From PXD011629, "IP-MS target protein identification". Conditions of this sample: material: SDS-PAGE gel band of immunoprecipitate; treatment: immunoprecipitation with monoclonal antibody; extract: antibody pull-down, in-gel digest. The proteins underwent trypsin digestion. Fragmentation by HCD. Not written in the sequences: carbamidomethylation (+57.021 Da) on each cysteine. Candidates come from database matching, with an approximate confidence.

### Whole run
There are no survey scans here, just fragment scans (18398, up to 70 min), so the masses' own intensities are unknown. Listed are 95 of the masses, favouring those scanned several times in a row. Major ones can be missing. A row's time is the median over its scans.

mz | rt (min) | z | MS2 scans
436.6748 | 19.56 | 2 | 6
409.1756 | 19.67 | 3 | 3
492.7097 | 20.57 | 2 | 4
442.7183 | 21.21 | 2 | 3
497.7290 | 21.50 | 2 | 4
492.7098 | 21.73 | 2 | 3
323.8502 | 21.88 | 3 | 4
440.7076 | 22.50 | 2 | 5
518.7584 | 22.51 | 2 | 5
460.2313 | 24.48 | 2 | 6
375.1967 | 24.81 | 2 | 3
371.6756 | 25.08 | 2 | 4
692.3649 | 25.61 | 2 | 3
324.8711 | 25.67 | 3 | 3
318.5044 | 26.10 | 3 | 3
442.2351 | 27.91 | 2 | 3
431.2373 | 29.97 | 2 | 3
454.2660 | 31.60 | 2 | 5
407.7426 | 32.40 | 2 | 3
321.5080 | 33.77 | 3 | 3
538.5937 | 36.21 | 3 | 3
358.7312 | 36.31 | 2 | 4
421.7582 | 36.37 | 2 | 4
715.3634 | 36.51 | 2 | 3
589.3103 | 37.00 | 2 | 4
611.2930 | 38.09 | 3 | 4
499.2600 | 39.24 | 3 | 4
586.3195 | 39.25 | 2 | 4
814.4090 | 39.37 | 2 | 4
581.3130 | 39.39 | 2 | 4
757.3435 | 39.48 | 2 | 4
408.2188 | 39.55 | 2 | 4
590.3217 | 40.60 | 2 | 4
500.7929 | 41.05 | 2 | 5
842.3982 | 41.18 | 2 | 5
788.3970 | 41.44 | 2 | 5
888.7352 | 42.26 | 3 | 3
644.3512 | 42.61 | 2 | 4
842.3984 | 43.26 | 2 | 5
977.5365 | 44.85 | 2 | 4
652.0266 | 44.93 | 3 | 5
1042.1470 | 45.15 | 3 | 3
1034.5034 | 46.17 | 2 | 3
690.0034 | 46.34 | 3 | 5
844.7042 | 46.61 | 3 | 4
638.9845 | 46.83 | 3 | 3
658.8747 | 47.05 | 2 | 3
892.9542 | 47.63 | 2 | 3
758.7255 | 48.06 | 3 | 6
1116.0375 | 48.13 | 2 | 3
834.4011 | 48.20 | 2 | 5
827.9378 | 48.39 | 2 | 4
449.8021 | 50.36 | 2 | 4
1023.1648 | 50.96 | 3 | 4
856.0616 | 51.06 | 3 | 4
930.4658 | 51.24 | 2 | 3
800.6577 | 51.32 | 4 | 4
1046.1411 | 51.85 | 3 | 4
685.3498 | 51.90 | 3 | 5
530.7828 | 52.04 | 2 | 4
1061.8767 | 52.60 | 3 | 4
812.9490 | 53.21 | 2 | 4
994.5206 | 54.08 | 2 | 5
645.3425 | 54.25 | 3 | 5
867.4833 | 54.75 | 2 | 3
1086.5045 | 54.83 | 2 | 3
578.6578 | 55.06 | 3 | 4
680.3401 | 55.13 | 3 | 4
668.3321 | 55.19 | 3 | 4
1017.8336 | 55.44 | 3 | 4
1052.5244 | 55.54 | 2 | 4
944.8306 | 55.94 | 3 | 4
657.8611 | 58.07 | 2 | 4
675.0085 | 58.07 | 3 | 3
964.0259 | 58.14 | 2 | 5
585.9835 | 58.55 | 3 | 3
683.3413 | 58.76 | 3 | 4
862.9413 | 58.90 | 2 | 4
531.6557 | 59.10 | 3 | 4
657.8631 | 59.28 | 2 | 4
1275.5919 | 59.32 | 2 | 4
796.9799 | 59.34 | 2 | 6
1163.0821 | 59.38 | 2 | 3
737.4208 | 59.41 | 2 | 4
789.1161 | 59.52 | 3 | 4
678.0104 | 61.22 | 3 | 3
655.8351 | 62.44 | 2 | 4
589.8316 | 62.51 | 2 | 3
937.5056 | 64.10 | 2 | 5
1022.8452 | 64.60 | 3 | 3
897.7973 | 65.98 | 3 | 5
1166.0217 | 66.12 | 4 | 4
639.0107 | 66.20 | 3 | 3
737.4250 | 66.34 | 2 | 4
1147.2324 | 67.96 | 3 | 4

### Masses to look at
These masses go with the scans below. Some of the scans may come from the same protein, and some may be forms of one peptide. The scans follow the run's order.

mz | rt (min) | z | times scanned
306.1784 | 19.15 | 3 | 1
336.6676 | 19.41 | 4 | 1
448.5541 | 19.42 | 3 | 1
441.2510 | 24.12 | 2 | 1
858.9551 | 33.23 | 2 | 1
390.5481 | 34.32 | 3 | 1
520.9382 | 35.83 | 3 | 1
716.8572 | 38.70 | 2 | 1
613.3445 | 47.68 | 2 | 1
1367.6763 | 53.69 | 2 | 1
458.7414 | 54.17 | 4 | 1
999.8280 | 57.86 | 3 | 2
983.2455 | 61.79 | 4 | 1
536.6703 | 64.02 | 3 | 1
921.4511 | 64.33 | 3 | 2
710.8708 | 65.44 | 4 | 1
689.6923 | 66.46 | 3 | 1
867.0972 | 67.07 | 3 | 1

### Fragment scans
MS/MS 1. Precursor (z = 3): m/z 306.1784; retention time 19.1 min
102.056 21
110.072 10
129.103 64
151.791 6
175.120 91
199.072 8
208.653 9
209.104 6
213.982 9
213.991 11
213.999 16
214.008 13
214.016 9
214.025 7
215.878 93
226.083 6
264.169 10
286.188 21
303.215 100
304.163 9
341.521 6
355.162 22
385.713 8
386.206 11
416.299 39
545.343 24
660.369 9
Fragment annotation: y1 175.12; y2 303.22; y3 416.30; y3^2 208.65; y4 545.34; y5 660.37; y2-17 286.19; y4-18^2 264.17; y6-18^2 385.71; y6-17^2 386.21; b3-17 355.16; imm. E 102.06
Candidate peptides:
1. KQDELKR	very likely, 90%
2. ENKELRK	long shot, 10%

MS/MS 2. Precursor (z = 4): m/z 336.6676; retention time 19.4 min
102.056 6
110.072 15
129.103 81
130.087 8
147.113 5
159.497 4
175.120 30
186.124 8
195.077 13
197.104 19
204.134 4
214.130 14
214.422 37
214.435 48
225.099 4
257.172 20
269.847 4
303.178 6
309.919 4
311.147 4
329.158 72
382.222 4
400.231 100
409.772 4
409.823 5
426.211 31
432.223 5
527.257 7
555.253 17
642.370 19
Fragment annotation: y1 175.12; y2 303.18; y3 400.23; y6 642.37; b2 214.13; b3 329.16; b4 426.21; b5 555.25; y3-18 382.22; b2-17 197.10; b3-18 311.15; a5 527.26; int(GK) 186.12; imm. E 102.06
Candidate peptides:
1. GRDPEM[Oxidation]GGKPQR	near certain, 99%

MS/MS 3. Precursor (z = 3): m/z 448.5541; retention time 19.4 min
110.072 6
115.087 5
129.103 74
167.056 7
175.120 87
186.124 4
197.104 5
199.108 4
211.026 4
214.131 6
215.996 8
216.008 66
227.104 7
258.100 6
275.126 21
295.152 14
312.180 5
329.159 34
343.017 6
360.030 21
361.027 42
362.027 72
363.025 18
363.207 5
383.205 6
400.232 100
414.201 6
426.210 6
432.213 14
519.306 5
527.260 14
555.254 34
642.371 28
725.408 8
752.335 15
The same neutral mass as scan 2, at another charge and at about the same time. The peaks in common include scan 2's b2, b3, b4, b5, y1, y3 and y6.
Fragment annotation: y1 175.12; y3 400.23; y6 642.37; b2 214.13; b3 329.16; b4 426.21; b5 555.25; y3-17 383.21; y7-64 725.41; b2-17 197.10; b8-64 752.34; a5 527.26; int(GK) 186.12; int(PE-28) 199.11; int(PE) 227.10
Candidate peptides:
1. GRDPEM[Oxidation]GGKPQR	near certain, 99%

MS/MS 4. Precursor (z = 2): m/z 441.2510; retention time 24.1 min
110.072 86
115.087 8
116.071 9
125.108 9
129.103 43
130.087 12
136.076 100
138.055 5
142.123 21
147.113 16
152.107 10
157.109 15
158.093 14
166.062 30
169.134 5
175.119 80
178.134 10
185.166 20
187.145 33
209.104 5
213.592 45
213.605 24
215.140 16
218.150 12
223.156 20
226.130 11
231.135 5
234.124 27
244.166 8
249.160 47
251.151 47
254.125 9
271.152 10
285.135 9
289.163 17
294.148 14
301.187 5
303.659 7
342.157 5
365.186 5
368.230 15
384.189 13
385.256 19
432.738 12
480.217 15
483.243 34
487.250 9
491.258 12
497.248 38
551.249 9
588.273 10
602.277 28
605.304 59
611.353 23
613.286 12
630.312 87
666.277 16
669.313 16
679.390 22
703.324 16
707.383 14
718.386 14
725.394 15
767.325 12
Fragment annotation: y1 175.12; y3 385.26; y5 611.35; y6 725.39; b2 271.15; b4 497.25; b6 707.38; y1-18 157.11; y1-17 158.09; y3-17 368.23; b2-17 254.13; b4-17 480.22; a6 679.39; precursor-17^2 432.74
Candidate peptides:
1. RNPEPLR	very likely, 95%

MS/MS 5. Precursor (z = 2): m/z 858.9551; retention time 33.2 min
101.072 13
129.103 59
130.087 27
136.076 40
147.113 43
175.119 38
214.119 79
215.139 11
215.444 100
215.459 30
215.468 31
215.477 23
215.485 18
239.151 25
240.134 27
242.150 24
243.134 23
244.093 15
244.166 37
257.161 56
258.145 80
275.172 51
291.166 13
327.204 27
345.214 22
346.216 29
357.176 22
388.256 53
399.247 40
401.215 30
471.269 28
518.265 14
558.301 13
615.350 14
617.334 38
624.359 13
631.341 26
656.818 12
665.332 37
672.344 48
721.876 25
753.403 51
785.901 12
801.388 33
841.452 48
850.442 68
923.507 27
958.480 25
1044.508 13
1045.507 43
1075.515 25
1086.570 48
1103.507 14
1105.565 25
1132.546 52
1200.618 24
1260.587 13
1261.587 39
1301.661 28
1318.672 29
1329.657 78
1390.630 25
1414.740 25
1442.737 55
Fragment annotation: y1 147.11; y2 275.17; y3 388.26; y5 631.34; y11 1318.67; b3 399.25; b5 624.36; b6 753.40; b8 923.51; b9 1086.57; b10 1200.62; b11 1329.66; b11^2 665.33; b12 1442.74; b12^2 721.88; b13^2 785.90; y1-18 129.10; y1-17 130.09; y2-18 257.16; y2-17 258.15; b11-17^2 656.82; a11 1301.66; a12 1414.74; precursor-17^2 850.44; int(EL-28) 215.14; int(LQ) 242.15; int(EL) 243.13; int(NE) 244.09; int(NEL) 357.18; imm. Q 101.07; imm. Y 136.08
Candidate peptides:
1. RKNPQEGLYNELQK	near certain, 99%

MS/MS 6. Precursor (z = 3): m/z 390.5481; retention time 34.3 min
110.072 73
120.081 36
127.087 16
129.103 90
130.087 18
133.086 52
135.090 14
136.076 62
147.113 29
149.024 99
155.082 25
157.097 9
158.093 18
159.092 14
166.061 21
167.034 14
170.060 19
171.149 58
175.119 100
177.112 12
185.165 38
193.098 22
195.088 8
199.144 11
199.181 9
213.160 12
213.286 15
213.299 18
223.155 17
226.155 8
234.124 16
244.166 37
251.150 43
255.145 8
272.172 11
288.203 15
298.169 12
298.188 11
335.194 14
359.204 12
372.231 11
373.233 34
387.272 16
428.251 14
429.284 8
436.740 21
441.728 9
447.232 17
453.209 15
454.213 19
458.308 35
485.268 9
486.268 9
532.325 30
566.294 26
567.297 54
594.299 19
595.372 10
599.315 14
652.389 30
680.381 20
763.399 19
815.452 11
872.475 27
Fragment annotation: y1 147.11; y2 244.17; y4 428.25; y7 763.40; b2 157.10; y1-17 130.09; y2-18 226.16; y8-18^2 441.73; a2 129.10; imm. H 110.07; imm. F 120.08
Candidate peptides:
1. GVLHTFSPSPK	near certain, 99%

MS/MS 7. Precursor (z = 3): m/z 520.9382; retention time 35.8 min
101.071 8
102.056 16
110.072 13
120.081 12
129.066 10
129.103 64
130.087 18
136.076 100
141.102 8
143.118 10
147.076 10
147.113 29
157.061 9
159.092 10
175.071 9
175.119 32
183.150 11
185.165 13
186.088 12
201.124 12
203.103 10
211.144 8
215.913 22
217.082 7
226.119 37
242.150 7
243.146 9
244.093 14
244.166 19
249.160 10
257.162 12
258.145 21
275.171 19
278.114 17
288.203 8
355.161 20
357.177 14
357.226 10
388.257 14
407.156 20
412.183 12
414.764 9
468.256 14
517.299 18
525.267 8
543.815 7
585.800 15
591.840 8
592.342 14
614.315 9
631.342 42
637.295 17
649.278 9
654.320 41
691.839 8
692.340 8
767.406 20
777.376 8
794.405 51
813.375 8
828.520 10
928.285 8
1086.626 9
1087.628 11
Against scan 5, this peptide measures about 156.10 Da lighter. Recurring here: scan 5's y1, y2, y3 and y5. Shifted by that mass: scan 5's b3 to 243.15 (b2 here), b5 to 468.26 (b4 here), b8 to 767.41 (b7 here).
Fragment annotation: y1 147.11; y2 275.17; y3 388.26; y4 517.30; y5 631.34; y6 794.41; b2 243.15; b4 468.26; b6 654.32; b7 767.41; y1-18 129.10; y1-17 130.09; y2-18 257.16; y2-17 258.15; y5-17 614.32; y6-17 777.38; b2-17 226.12; b6-17 637.30; int(LQ) 242.15; int(NE) 244.09; int(YN) 278.11; int(PQE) 355.16; int(NEL) 357.18; int(YNE) 407.16; int(PQEG) 412.18; int(PQEGL) 525.27; imm. Q 101.07; imm. E 102.06; imm. Y 136.08
Candidate peptides:
1. KNPQEGLYNELQK	near certain, 99%

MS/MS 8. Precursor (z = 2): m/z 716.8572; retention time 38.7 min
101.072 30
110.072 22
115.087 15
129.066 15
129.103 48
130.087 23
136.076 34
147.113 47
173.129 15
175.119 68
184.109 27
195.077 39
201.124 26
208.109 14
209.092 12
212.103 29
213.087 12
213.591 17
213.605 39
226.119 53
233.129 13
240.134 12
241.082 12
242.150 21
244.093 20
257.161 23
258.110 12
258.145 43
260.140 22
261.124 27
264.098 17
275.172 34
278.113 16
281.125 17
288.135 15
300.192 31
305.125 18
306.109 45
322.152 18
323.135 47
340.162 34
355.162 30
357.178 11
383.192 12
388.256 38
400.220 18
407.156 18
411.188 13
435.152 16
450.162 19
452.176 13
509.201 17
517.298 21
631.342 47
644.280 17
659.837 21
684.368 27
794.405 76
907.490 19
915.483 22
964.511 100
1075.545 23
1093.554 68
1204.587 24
Against scan 7, this peptide measures about 128.09 Da lighter. Shared peaks include that scan's y1, y2, y3, y4, y5 and y6. Shifted by that mass: that scan's b4 to 340.16 (b3 here).
Fragment annotation: y1 147.11; y2 275.17; y3 388.26; y4 517.30; y5 631.34; y6 794.41; y7 907.49; y8 964.51; y9 1093.55; y11^2 659.84; b2 212.10; b3 340.16; y1-18 129.10; y1-17 130.09; y2-18 257.16; y2-17 258.15; y9-18 1075.55; y10-17 1204.59; b2-17 195.08; b3-18 322.15; b3-17 323.14; b4-17 452.18; b5-17 509.20; a2 184.11; int(PQ) 226.12; int(LQ) 242.15; int(NE) 244.09; int(QE) 258.11; int(YN) 278.11; int(PQE) 355.16; int(NEL) 357.18; int(YNE) 407.16; imm. Q 101.07; imm. Y 136.08
Candidate peptides:
1. NPQEGLYNELQK	near certain, 99%

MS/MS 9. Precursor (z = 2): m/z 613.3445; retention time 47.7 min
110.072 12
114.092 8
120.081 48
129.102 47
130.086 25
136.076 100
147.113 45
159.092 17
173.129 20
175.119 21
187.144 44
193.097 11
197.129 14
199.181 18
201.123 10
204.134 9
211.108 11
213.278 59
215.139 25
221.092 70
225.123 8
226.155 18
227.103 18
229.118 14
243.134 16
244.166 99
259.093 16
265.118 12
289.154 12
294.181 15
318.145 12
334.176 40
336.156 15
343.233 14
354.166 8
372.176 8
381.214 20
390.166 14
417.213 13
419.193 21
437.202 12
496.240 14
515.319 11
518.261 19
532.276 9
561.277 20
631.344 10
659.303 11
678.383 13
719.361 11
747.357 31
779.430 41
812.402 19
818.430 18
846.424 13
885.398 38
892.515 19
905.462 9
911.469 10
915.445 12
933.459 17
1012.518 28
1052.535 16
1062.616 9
Fragment annotation: none made
Candidate peptides: not identified

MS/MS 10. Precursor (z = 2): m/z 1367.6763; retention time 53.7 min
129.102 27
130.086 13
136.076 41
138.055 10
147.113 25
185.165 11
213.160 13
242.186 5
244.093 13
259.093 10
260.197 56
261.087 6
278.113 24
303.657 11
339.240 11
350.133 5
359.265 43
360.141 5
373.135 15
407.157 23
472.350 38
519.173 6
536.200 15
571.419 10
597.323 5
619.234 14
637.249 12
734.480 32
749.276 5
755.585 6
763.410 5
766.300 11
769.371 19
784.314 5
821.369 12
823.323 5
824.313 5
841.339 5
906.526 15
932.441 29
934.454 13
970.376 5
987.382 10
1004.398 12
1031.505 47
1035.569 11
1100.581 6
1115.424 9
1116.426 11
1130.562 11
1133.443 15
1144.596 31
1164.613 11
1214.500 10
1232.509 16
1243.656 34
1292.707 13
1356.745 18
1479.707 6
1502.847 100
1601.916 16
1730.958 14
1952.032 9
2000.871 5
Fragment annotation: y1 147.11; y2 260.20; y3 359.27; y4 472.35; y5 571.42; y6 734.48; y8 906.53; y9 1035.57; y10 1164.61; y11 1292.71; y13 1502.85; y14 1601.92; y15 1730.96; b2 278.11; b3 407.16; b4 536.20; b5 637.25; b6 784.31; b7 841.34; b8 1004.40; b9 1133.44; b10 1232.51; b17 2000.87; y1-18 129.10; y1-17 130.09; y2-18 242.19; b2-17 261.09; b4-17 519.17; b5-18 619.23; b6-18 766.30; b7-18 823.32; b7-17 824.31; b8-17 987.38; b9-18 1115.42; b9-17 1116.43; b10-18 1214.50; int(VL-28) 185.17; int(VL) 213.16; int(NE) 244.09; int(EE) 259.09; int(PIK) 339.24; int(GYE) 350.13; int(EET) 360.14; int(NEE) 373.14; int(PIKEE) 597.32; imm. Y 136.08
Candidate peptides:
1. YNEETFGYEVPIKEEGDYVLVLK	near certain, 99%

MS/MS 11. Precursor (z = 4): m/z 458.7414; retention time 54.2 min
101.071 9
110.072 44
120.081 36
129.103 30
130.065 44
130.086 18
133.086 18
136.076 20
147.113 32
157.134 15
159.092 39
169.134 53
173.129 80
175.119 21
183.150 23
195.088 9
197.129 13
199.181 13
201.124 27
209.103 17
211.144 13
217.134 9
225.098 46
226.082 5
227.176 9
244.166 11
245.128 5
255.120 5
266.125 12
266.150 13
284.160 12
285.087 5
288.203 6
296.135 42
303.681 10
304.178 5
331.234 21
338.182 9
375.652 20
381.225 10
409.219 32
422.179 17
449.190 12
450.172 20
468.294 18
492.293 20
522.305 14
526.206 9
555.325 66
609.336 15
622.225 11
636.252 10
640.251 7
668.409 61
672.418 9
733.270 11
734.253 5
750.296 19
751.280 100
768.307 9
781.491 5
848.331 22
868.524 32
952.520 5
Fragment annotation: y1 147.11; y3 331.23; y4 468.29; y5 555.33; y6 668.41; y7 781.49; y8 868.52; b6 768.31; y1-18 129.10; y1-17 130.09; b2-18 225.10; b2-17 226.08; b4-18 449.19; b4-17 450.17; b5-17 636.25; b6-18 750.30; b6-17 751.28; b6-18^2 375.65; b7-17 848.33; a1 101.07; int(PV-28) 169.13; int(SL-28) 173.13; int(PV) 197.13; int(LI-28) 199.18; int(SL) 201.12; int(HA) 209.10; int(LI) 227.18; int(PVS-18) 266.15; int(PVS) 284.16; int(SHA) 296.14; int(ISH) 338.18; int(ISHA) 409.22; int(SHWD) 526.21; imm. H 110.07; imm. W 159.09
Candidate peptides:
1. QNSHWDPVSLISHALK	near certain, 99%

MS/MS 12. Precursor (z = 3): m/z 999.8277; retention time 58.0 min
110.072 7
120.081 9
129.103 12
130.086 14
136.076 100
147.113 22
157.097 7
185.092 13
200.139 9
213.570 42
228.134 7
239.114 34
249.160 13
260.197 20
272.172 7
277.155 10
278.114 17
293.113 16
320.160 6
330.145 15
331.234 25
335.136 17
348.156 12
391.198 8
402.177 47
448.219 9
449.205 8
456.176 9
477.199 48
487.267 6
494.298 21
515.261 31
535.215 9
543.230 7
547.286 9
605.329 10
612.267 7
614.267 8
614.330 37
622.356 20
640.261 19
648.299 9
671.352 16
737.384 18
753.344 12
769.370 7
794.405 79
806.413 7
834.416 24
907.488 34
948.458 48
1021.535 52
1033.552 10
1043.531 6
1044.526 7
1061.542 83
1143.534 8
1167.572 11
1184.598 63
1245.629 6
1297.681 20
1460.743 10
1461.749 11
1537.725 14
Fragment annotation: y1 147.11; y2 260.20; y3 331.23; y4 494.30; y5 622.36; y6 737.38; y7 794.41; y8 907.49; y9 1021.54; y10 1184.60; y11 1297.68; y12 1460.74; b2 239.11; b3 402.18; b4 515.26; b5 614.33; b6 671.35; b7 834.42; b8 948.46; b9 1061.54; b11 1245.63; b13 1537.73; b13^2 769.37; y1-18 129.10; y1-17 130.09; y5-17 605.33; y10-17 1167.57; b9-18 1043.53; a4 487.27; a9 1033.55; int(VG) 157.10; int(PS) 185.09; int(NL-28) 200.14; int(NL) 228.13; int(YI-28) 249.16; int(YI) 277.16; int(YN) 278.11; int(YE) 293.11; int(VGY) 320.16; int(PSY-18) 330.15; int(GYN) 335.14; int(PSY) 348.16; int(YNL) 391.20; int(GYNL) 448.22; int(YEY) 456.18; int(PSYE) 477.20; int(PSYEY) 640.26; int(PSYEYL) 753.34; imm. H 110.07; imm. Y 136.08; b9-18 iso1 1044.53; y12 iso1 1461.75
Candidate peptides:
1. THYIVGYNLPSYEYLYNLGDQYALK	near certain, 99%

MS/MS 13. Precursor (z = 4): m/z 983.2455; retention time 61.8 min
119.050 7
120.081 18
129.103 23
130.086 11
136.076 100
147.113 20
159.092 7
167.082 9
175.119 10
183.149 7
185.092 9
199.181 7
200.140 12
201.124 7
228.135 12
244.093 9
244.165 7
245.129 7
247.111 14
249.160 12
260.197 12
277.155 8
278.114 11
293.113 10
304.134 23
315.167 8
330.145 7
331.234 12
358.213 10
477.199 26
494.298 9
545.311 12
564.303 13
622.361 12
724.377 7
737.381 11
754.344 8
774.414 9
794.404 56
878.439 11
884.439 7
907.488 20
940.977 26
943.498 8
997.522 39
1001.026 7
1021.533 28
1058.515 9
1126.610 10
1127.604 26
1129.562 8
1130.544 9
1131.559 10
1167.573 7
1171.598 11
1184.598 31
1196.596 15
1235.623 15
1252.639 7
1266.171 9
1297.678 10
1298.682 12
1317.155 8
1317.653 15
Compared with scan 12, this peptide measures about 932.49 Da heavier. Shared peaks include scan 12's y4, y5, y6, y7, y8, y9, y10 and y11. Shifted by that mass, divided by the ion's charge: that scan's b2 to 1171.60 (b10 here), b13^2 to 1235.62 (b21^2 here).
Fragment annotation: y1 147.11; y2 260.20; y3 331.23; y4 494.30; y5 622.36; y6 737.38; y7 794.40; y8 907.49; y9 1021.53; y10 1184.60; y11 1297.68; b2 245.13; b3 358.21; b10 1171.60; b12^2 724.38; b16^2 940.98; b17^2 997.52; b21^2 1235.62; b22^2 1317.16; b22^3 878.44; y1-18 129.10; y1-17 130.09; y10-17 1167.57; b11-17 1317.65; int(PS-18) 167.08; int(PS) 185.09; int(NL-28) 200.14; int(NL) 228.14; int(DQ) 244.09; int(YI-28) 249.16; int(YI) 277.16; int(YN) 278.11; int(YE) 293.11; int(PSYE) 477.20; imm. F 120.08; imm. Y 136.08; imm. W 159.09; y11 iso1 1298.68
Candidate peptides:
1. FPLFGGWKTHYIVGYNLPSYEYLYNLGDQYALK	near certain, 99%

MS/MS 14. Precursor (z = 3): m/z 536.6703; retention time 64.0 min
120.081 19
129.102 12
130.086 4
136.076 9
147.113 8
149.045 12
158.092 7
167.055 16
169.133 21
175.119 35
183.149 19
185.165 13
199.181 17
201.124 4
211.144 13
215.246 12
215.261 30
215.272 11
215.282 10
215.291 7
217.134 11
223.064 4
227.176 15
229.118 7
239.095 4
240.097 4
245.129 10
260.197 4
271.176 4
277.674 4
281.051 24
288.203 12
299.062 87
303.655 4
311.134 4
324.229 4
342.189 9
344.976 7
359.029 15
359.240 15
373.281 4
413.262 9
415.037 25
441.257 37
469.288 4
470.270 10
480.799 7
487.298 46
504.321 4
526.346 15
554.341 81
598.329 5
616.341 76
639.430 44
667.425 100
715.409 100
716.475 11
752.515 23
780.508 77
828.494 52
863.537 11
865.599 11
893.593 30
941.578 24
Fragment annotation: y1 175.12; y2 288.20; y3 359.24; y4 487.30; y5 616.34; y6 715.41; y7 828.49; y8 941.58; b3 342.19; b4 441.26; b5 554.34; b5^2 277.67; b6 667.43; b7 780.51; b8 893.59; y1-17 158.09; y2-17 271.18; y4-18 469.29; y4-17 470.27; y5-18 598.33; a4 413.26; a5 526.35; a6 639.43; a7 752.52; a8 865.60; int(LI-28) 199.18; int(VE-28) 201.12; int(LI) 227.18; int(VE) 229.12
Candidate peptides:
1. RGQVLILLVEQALR	near certain, 99%

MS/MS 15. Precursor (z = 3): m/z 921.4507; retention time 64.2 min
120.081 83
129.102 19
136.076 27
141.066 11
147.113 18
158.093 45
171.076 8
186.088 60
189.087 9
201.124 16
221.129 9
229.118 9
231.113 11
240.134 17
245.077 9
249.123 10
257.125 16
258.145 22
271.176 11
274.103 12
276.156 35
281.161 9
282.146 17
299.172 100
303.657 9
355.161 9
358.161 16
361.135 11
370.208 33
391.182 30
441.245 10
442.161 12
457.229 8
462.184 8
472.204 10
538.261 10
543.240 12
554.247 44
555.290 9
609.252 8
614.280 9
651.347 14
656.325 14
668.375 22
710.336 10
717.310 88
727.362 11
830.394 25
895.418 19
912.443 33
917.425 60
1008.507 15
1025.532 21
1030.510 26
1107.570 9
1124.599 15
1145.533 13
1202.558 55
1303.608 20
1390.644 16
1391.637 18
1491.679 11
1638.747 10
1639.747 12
Fragment annotation: y1 147.11; y2 276.16; y3 391.18; y4 554.25; y5 717.31; y6 830.39; y7 917.43; y8 1030.51; y9 1145.53; y10 1202.56; y11 1303.61; y12 1390.64; y13 1491.68; y14 1638.75; b2 186.09; b3 299.17; b4 370.21; b5 441.25; b6 555.29; b7 668.38; b9 912.44; b10 1025.53; b11 1124.60; y1-18 129.10; y2-18 258.15; b3-18 281.16; b3-17 282.15; b6-17 538.26; b7-17 651.35; b9-17 895.42; b10-17 1008.51; b11-17 1107.57; a2 158.09; a3 271.18; int(TS-18) 171.08; int(TS) 189.09; int(IS) 201.12; int(FT-28) 221.13; int(ID) 229.12; int(FT-18) 231.11; int(DE) 245.08; int(FT) 249.12; int(AAN) 257.13; int(TGD) 274.10; int(IDE) 358.16; int(STGD) 361.14; int(YYD) 442.16; int(DEIV) 457.23; int(NIDE) 472.20; imm. F 120.08; imm. Y 136.08; y12 iso1 1391.64; y14 iso1 1639.75
Candidate peptides:
1. NALAANIDEIVFTSTGDISIYYDEK	near certain, 99%

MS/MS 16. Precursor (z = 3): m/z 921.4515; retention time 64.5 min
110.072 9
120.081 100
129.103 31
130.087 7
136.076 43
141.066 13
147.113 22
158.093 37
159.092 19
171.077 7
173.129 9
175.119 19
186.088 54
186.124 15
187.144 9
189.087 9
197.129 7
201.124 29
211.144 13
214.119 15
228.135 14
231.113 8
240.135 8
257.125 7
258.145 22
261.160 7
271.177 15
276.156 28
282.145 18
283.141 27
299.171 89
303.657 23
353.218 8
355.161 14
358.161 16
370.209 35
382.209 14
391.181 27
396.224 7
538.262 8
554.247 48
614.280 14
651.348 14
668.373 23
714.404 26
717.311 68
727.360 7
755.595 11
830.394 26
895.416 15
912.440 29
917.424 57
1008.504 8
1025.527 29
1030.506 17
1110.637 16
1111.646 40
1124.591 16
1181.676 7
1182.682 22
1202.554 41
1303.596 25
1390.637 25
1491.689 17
The same precursor as scan 15 and at about the same time. The peaks in common include scan 15's y5, y6, y7, y8, y10, y11, y12 and y13.
Fragment annotation: y1 147.11; y2 276.16; y3 391.18; y4 554.25; y5 717.31; y6 830.39; y7 917.42; y8 1030.51; y10 1202.55; y11 1303.60; y12 1390.64; y13 1491.69; b2 186.09; b3 299.17; b4 370.21; b7 668.37; b9 912.44; b10 1025.53; b11 1124.59; y1-18 129.10; y1-17 130.09; y2-18 258.15; b3-17 282.15; b6-17 538.26; b7-17 651.35; b9-17 895.42; b10-17 1008.50; a2 158.09; a3 271.18; int(TS-18) 171.08; int(IS-28) 173.13; int(TS) 189.09; int(IS) 201.12; int(NI) 228.14; int(AAN) 257.13; int(IDE) 358.16; imm. F 120.08; imm. Y 136.08
Candidate peptides:
1. NALAANIDEIVFTSTGDISIYYDEK	near certain, 99%

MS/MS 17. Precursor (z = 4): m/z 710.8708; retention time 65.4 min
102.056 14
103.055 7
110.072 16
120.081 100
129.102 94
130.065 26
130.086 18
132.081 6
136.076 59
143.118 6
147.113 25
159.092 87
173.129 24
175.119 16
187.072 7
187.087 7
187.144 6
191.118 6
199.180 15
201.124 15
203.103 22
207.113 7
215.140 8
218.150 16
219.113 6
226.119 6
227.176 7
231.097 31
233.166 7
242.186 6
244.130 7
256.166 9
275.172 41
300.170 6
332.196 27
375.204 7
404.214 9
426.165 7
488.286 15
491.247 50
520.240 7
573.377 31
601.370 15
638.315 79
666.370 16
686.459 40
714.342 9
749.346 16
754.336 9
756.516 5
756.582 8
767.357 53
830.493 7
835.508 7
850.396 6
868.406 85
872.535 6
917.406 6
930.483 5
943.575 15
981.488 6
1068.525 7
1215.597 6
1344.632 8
Fragment annotation: y1 147.11; y2 218.15; y3 275.17; y4 404.21; y5 491.25; y6 638.32; y7 767.36; y8 868.41; y9 981.49; y10 1068.53; y11 1215.60; y12 1344.63; b2 242.19; b5 573.38; b6 686.46; b7 872.54; b8 943.58; b15^2 930.48; y1-18 129.10; y1-17 130.09; y2-17 201.12; y7-18 749.35; y8-18 850.40; int(EG) 187.07; int(IT-28) 187.14; int(AF-28) 191.12; int(LI-28) 199.18; int(TE-28) 203.10; int(IT) 215.14; int(AF) 219.11; int(LI) 227.18; int(TE) 231.10; int(DK) 244.13; int(IW) 300.17; int(AFL) 332.20; int(YFD) 426.17; int(FDKE) 520.24; imm. E 102.06; imm. F 120.08; imm. Y 136.08; imm. W 159.09
Candidate peptides:
1. IKAFLIWAYFDKEFSITEFSEGAK	near certain, 99%

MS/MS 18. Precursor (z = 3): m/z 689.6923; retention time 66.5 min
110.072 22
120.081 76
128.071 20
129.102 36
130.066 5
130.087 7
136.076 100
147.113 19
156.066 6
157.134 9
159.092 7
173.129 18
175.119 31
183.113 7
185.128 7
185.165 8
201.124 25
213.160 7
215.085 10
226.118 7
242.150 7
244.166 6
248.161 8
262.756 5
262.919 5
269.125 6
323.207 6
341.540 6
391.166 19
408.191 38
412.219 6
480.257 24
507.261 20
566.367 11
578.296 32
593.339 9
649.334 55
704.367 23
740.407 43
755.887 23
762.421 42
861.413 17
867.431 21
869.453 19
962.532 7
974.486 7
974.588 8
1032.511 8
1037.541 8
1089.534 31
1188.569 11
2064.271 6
Fragment annotation: y1 147.11; y2 248.16; y3 408.19; y4 507.26; y5 578.30; y6 649.33; y7 762.42; y9 962.53; b10 861.41; b11 974.49; y1-18 129.10; y1-17 130.09; y3-17 391.17; b13-18 1188.57; int(LGA) 242.15; imm. Y 136.08
Candidate peptides:
1. YGPSLGASGAIMTVLAAVCTK	near certain, 99%

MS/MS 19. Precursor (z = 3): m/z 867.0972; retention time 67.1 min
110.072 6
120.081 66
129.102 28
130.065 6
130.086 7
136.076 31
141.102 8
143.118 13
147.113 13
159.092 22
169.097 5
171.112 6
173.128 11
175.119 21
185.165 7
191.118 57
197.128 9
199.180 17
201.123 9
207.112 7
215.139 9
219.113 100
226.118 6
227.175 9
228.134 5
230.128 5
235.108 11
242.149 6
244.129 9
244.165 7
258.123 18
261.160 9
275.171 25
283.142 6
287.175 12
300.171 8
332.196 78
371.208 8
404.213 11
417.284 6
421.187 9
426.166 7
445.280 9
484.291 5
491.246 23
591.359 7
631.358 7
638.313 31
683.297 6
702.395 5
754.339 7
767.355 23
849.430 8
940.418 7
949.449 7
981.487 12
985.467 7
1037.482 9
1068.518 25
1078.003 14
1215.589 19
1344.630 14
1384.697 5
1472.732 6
Relative to scan 17, the neutral mass is about 241.18 Da lighter. Recurring here: scan 17's y4, y5, y6, y7, y9, y10, y11 and y12. Shifted by that mass: that scan's b5 to 332.20 (b3 here), b6 to 445.28 (b4 here), b7 to 631.36 (b5 here), b8 to 702.40 (b6 here).
Fragment annotation: y1 147.11; y3 275.17; y4 404.21; y5 491.25; y6 638.31; y7 767.36; y9 981.49; y10 1068.52; y11 1215.59; y12 1344.63; y13 1472.73; y16^2 949.45; y18^2 1078.00; b2 219.11; b3 332.20; b4 445.28; b5 631.36; b6 702.40; b11 1384.70; y1-18 129.10; y1-17 130.09; y2-17 201.12; a2 191.12; a4 417.28; int(IT-18) 197.13; int(LI-28) 199.18; int(AY-28) 207.11; int(IT) 215.14; int(LI) 227.18; int(WA-28) 230.13; int(AY) 235.11; int(DK) 244.13; int(WA) 258.12; int(FL) 261.16; int(IW) 300.17; int(IWA) 371.21; int(WAY) 421.19; int(YFD) 426.17; int(LIWA) 484.29; imm. F 120.08; imm. Y 136.08; imm. W 159.09
Candidate peptides:
1. AFLIWAYFDKEFSITEFSEGAK	near certain, 99%

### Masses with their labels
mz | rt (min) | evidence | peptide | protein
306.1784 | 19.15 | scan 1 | KQDELKR | ATP5ME (or a close relative)
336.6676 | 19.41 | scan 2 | GRDPEM[Oxidation]GGKPQR | CD247
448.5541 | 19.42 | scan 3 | GRDPEM[Oxidation]GGKPQR | CD247
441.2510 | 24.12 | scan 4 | RNPEPLR | NDUFC2 (or a close relative)
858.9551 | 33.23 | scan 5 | RKNPQEGLYNELQK | CD247
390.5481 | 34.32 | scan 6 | GVLHTFSPSPK | GATAD2A
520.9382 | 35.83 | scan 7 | KNPQEGLYNELQK | CD247
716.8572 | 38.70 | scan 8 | NPQEGLYNELQK | CD247
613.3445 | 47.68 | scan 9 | unassigned | -
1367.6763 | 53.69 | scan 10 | YNEETFGYEVPIKEEGDYVLVLK | MLEC
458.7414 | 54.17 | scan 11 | QNSHWDPVSLISHALK | MTFR2
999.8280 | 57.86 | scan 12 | THYIVGYNLPSYEYLYNLGDQYALK | RPN1
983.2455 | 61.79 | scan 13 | FPLFGGWKTHYIVGYNLPSYEYLYNLGDQYALK | RPN1
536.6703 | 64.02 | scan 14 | RGQVLILLVEQALR | NBAS
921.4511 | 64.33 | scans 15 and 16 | NALAANIDEIVFTSTGDISIYYDEK | MAIP1
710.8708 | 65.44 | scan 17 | IKAFLIWAYFDKEFSITEFSEGAK | MAIP1
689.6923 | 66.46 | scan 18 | YGPSLGASGAIMTVLAAVCTK | PARL
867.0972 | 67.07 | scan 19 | AFLIWAYFDKEFSITEFSEGAK | MAIP1

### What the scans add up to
- Scans 2, 3, 5, 7 and 8: 4 peptides of T-cell surface glycoprotein CD3 zeta chain (CD247, P20963, Homo sapiens). These scans cover residues 91-116 of its 164 residues.
- Scans 12 and 13: 2 peptides of Dolichyl-diphosphooligosaccharide--protein glycosyltransferase subunit 1 (RPN1, P04843, Homo sapiens). These scans cover residues 320-352 of its 607 residues.
- Scans 15, 16, 17 and 19: 3 peptides of m-AAA protease-interacting protein 1, mitochondrial (MAIP1, Q8WWC4, Homo sapiens). These scans cover residues 126-149 and 192-216 of its 291 residues.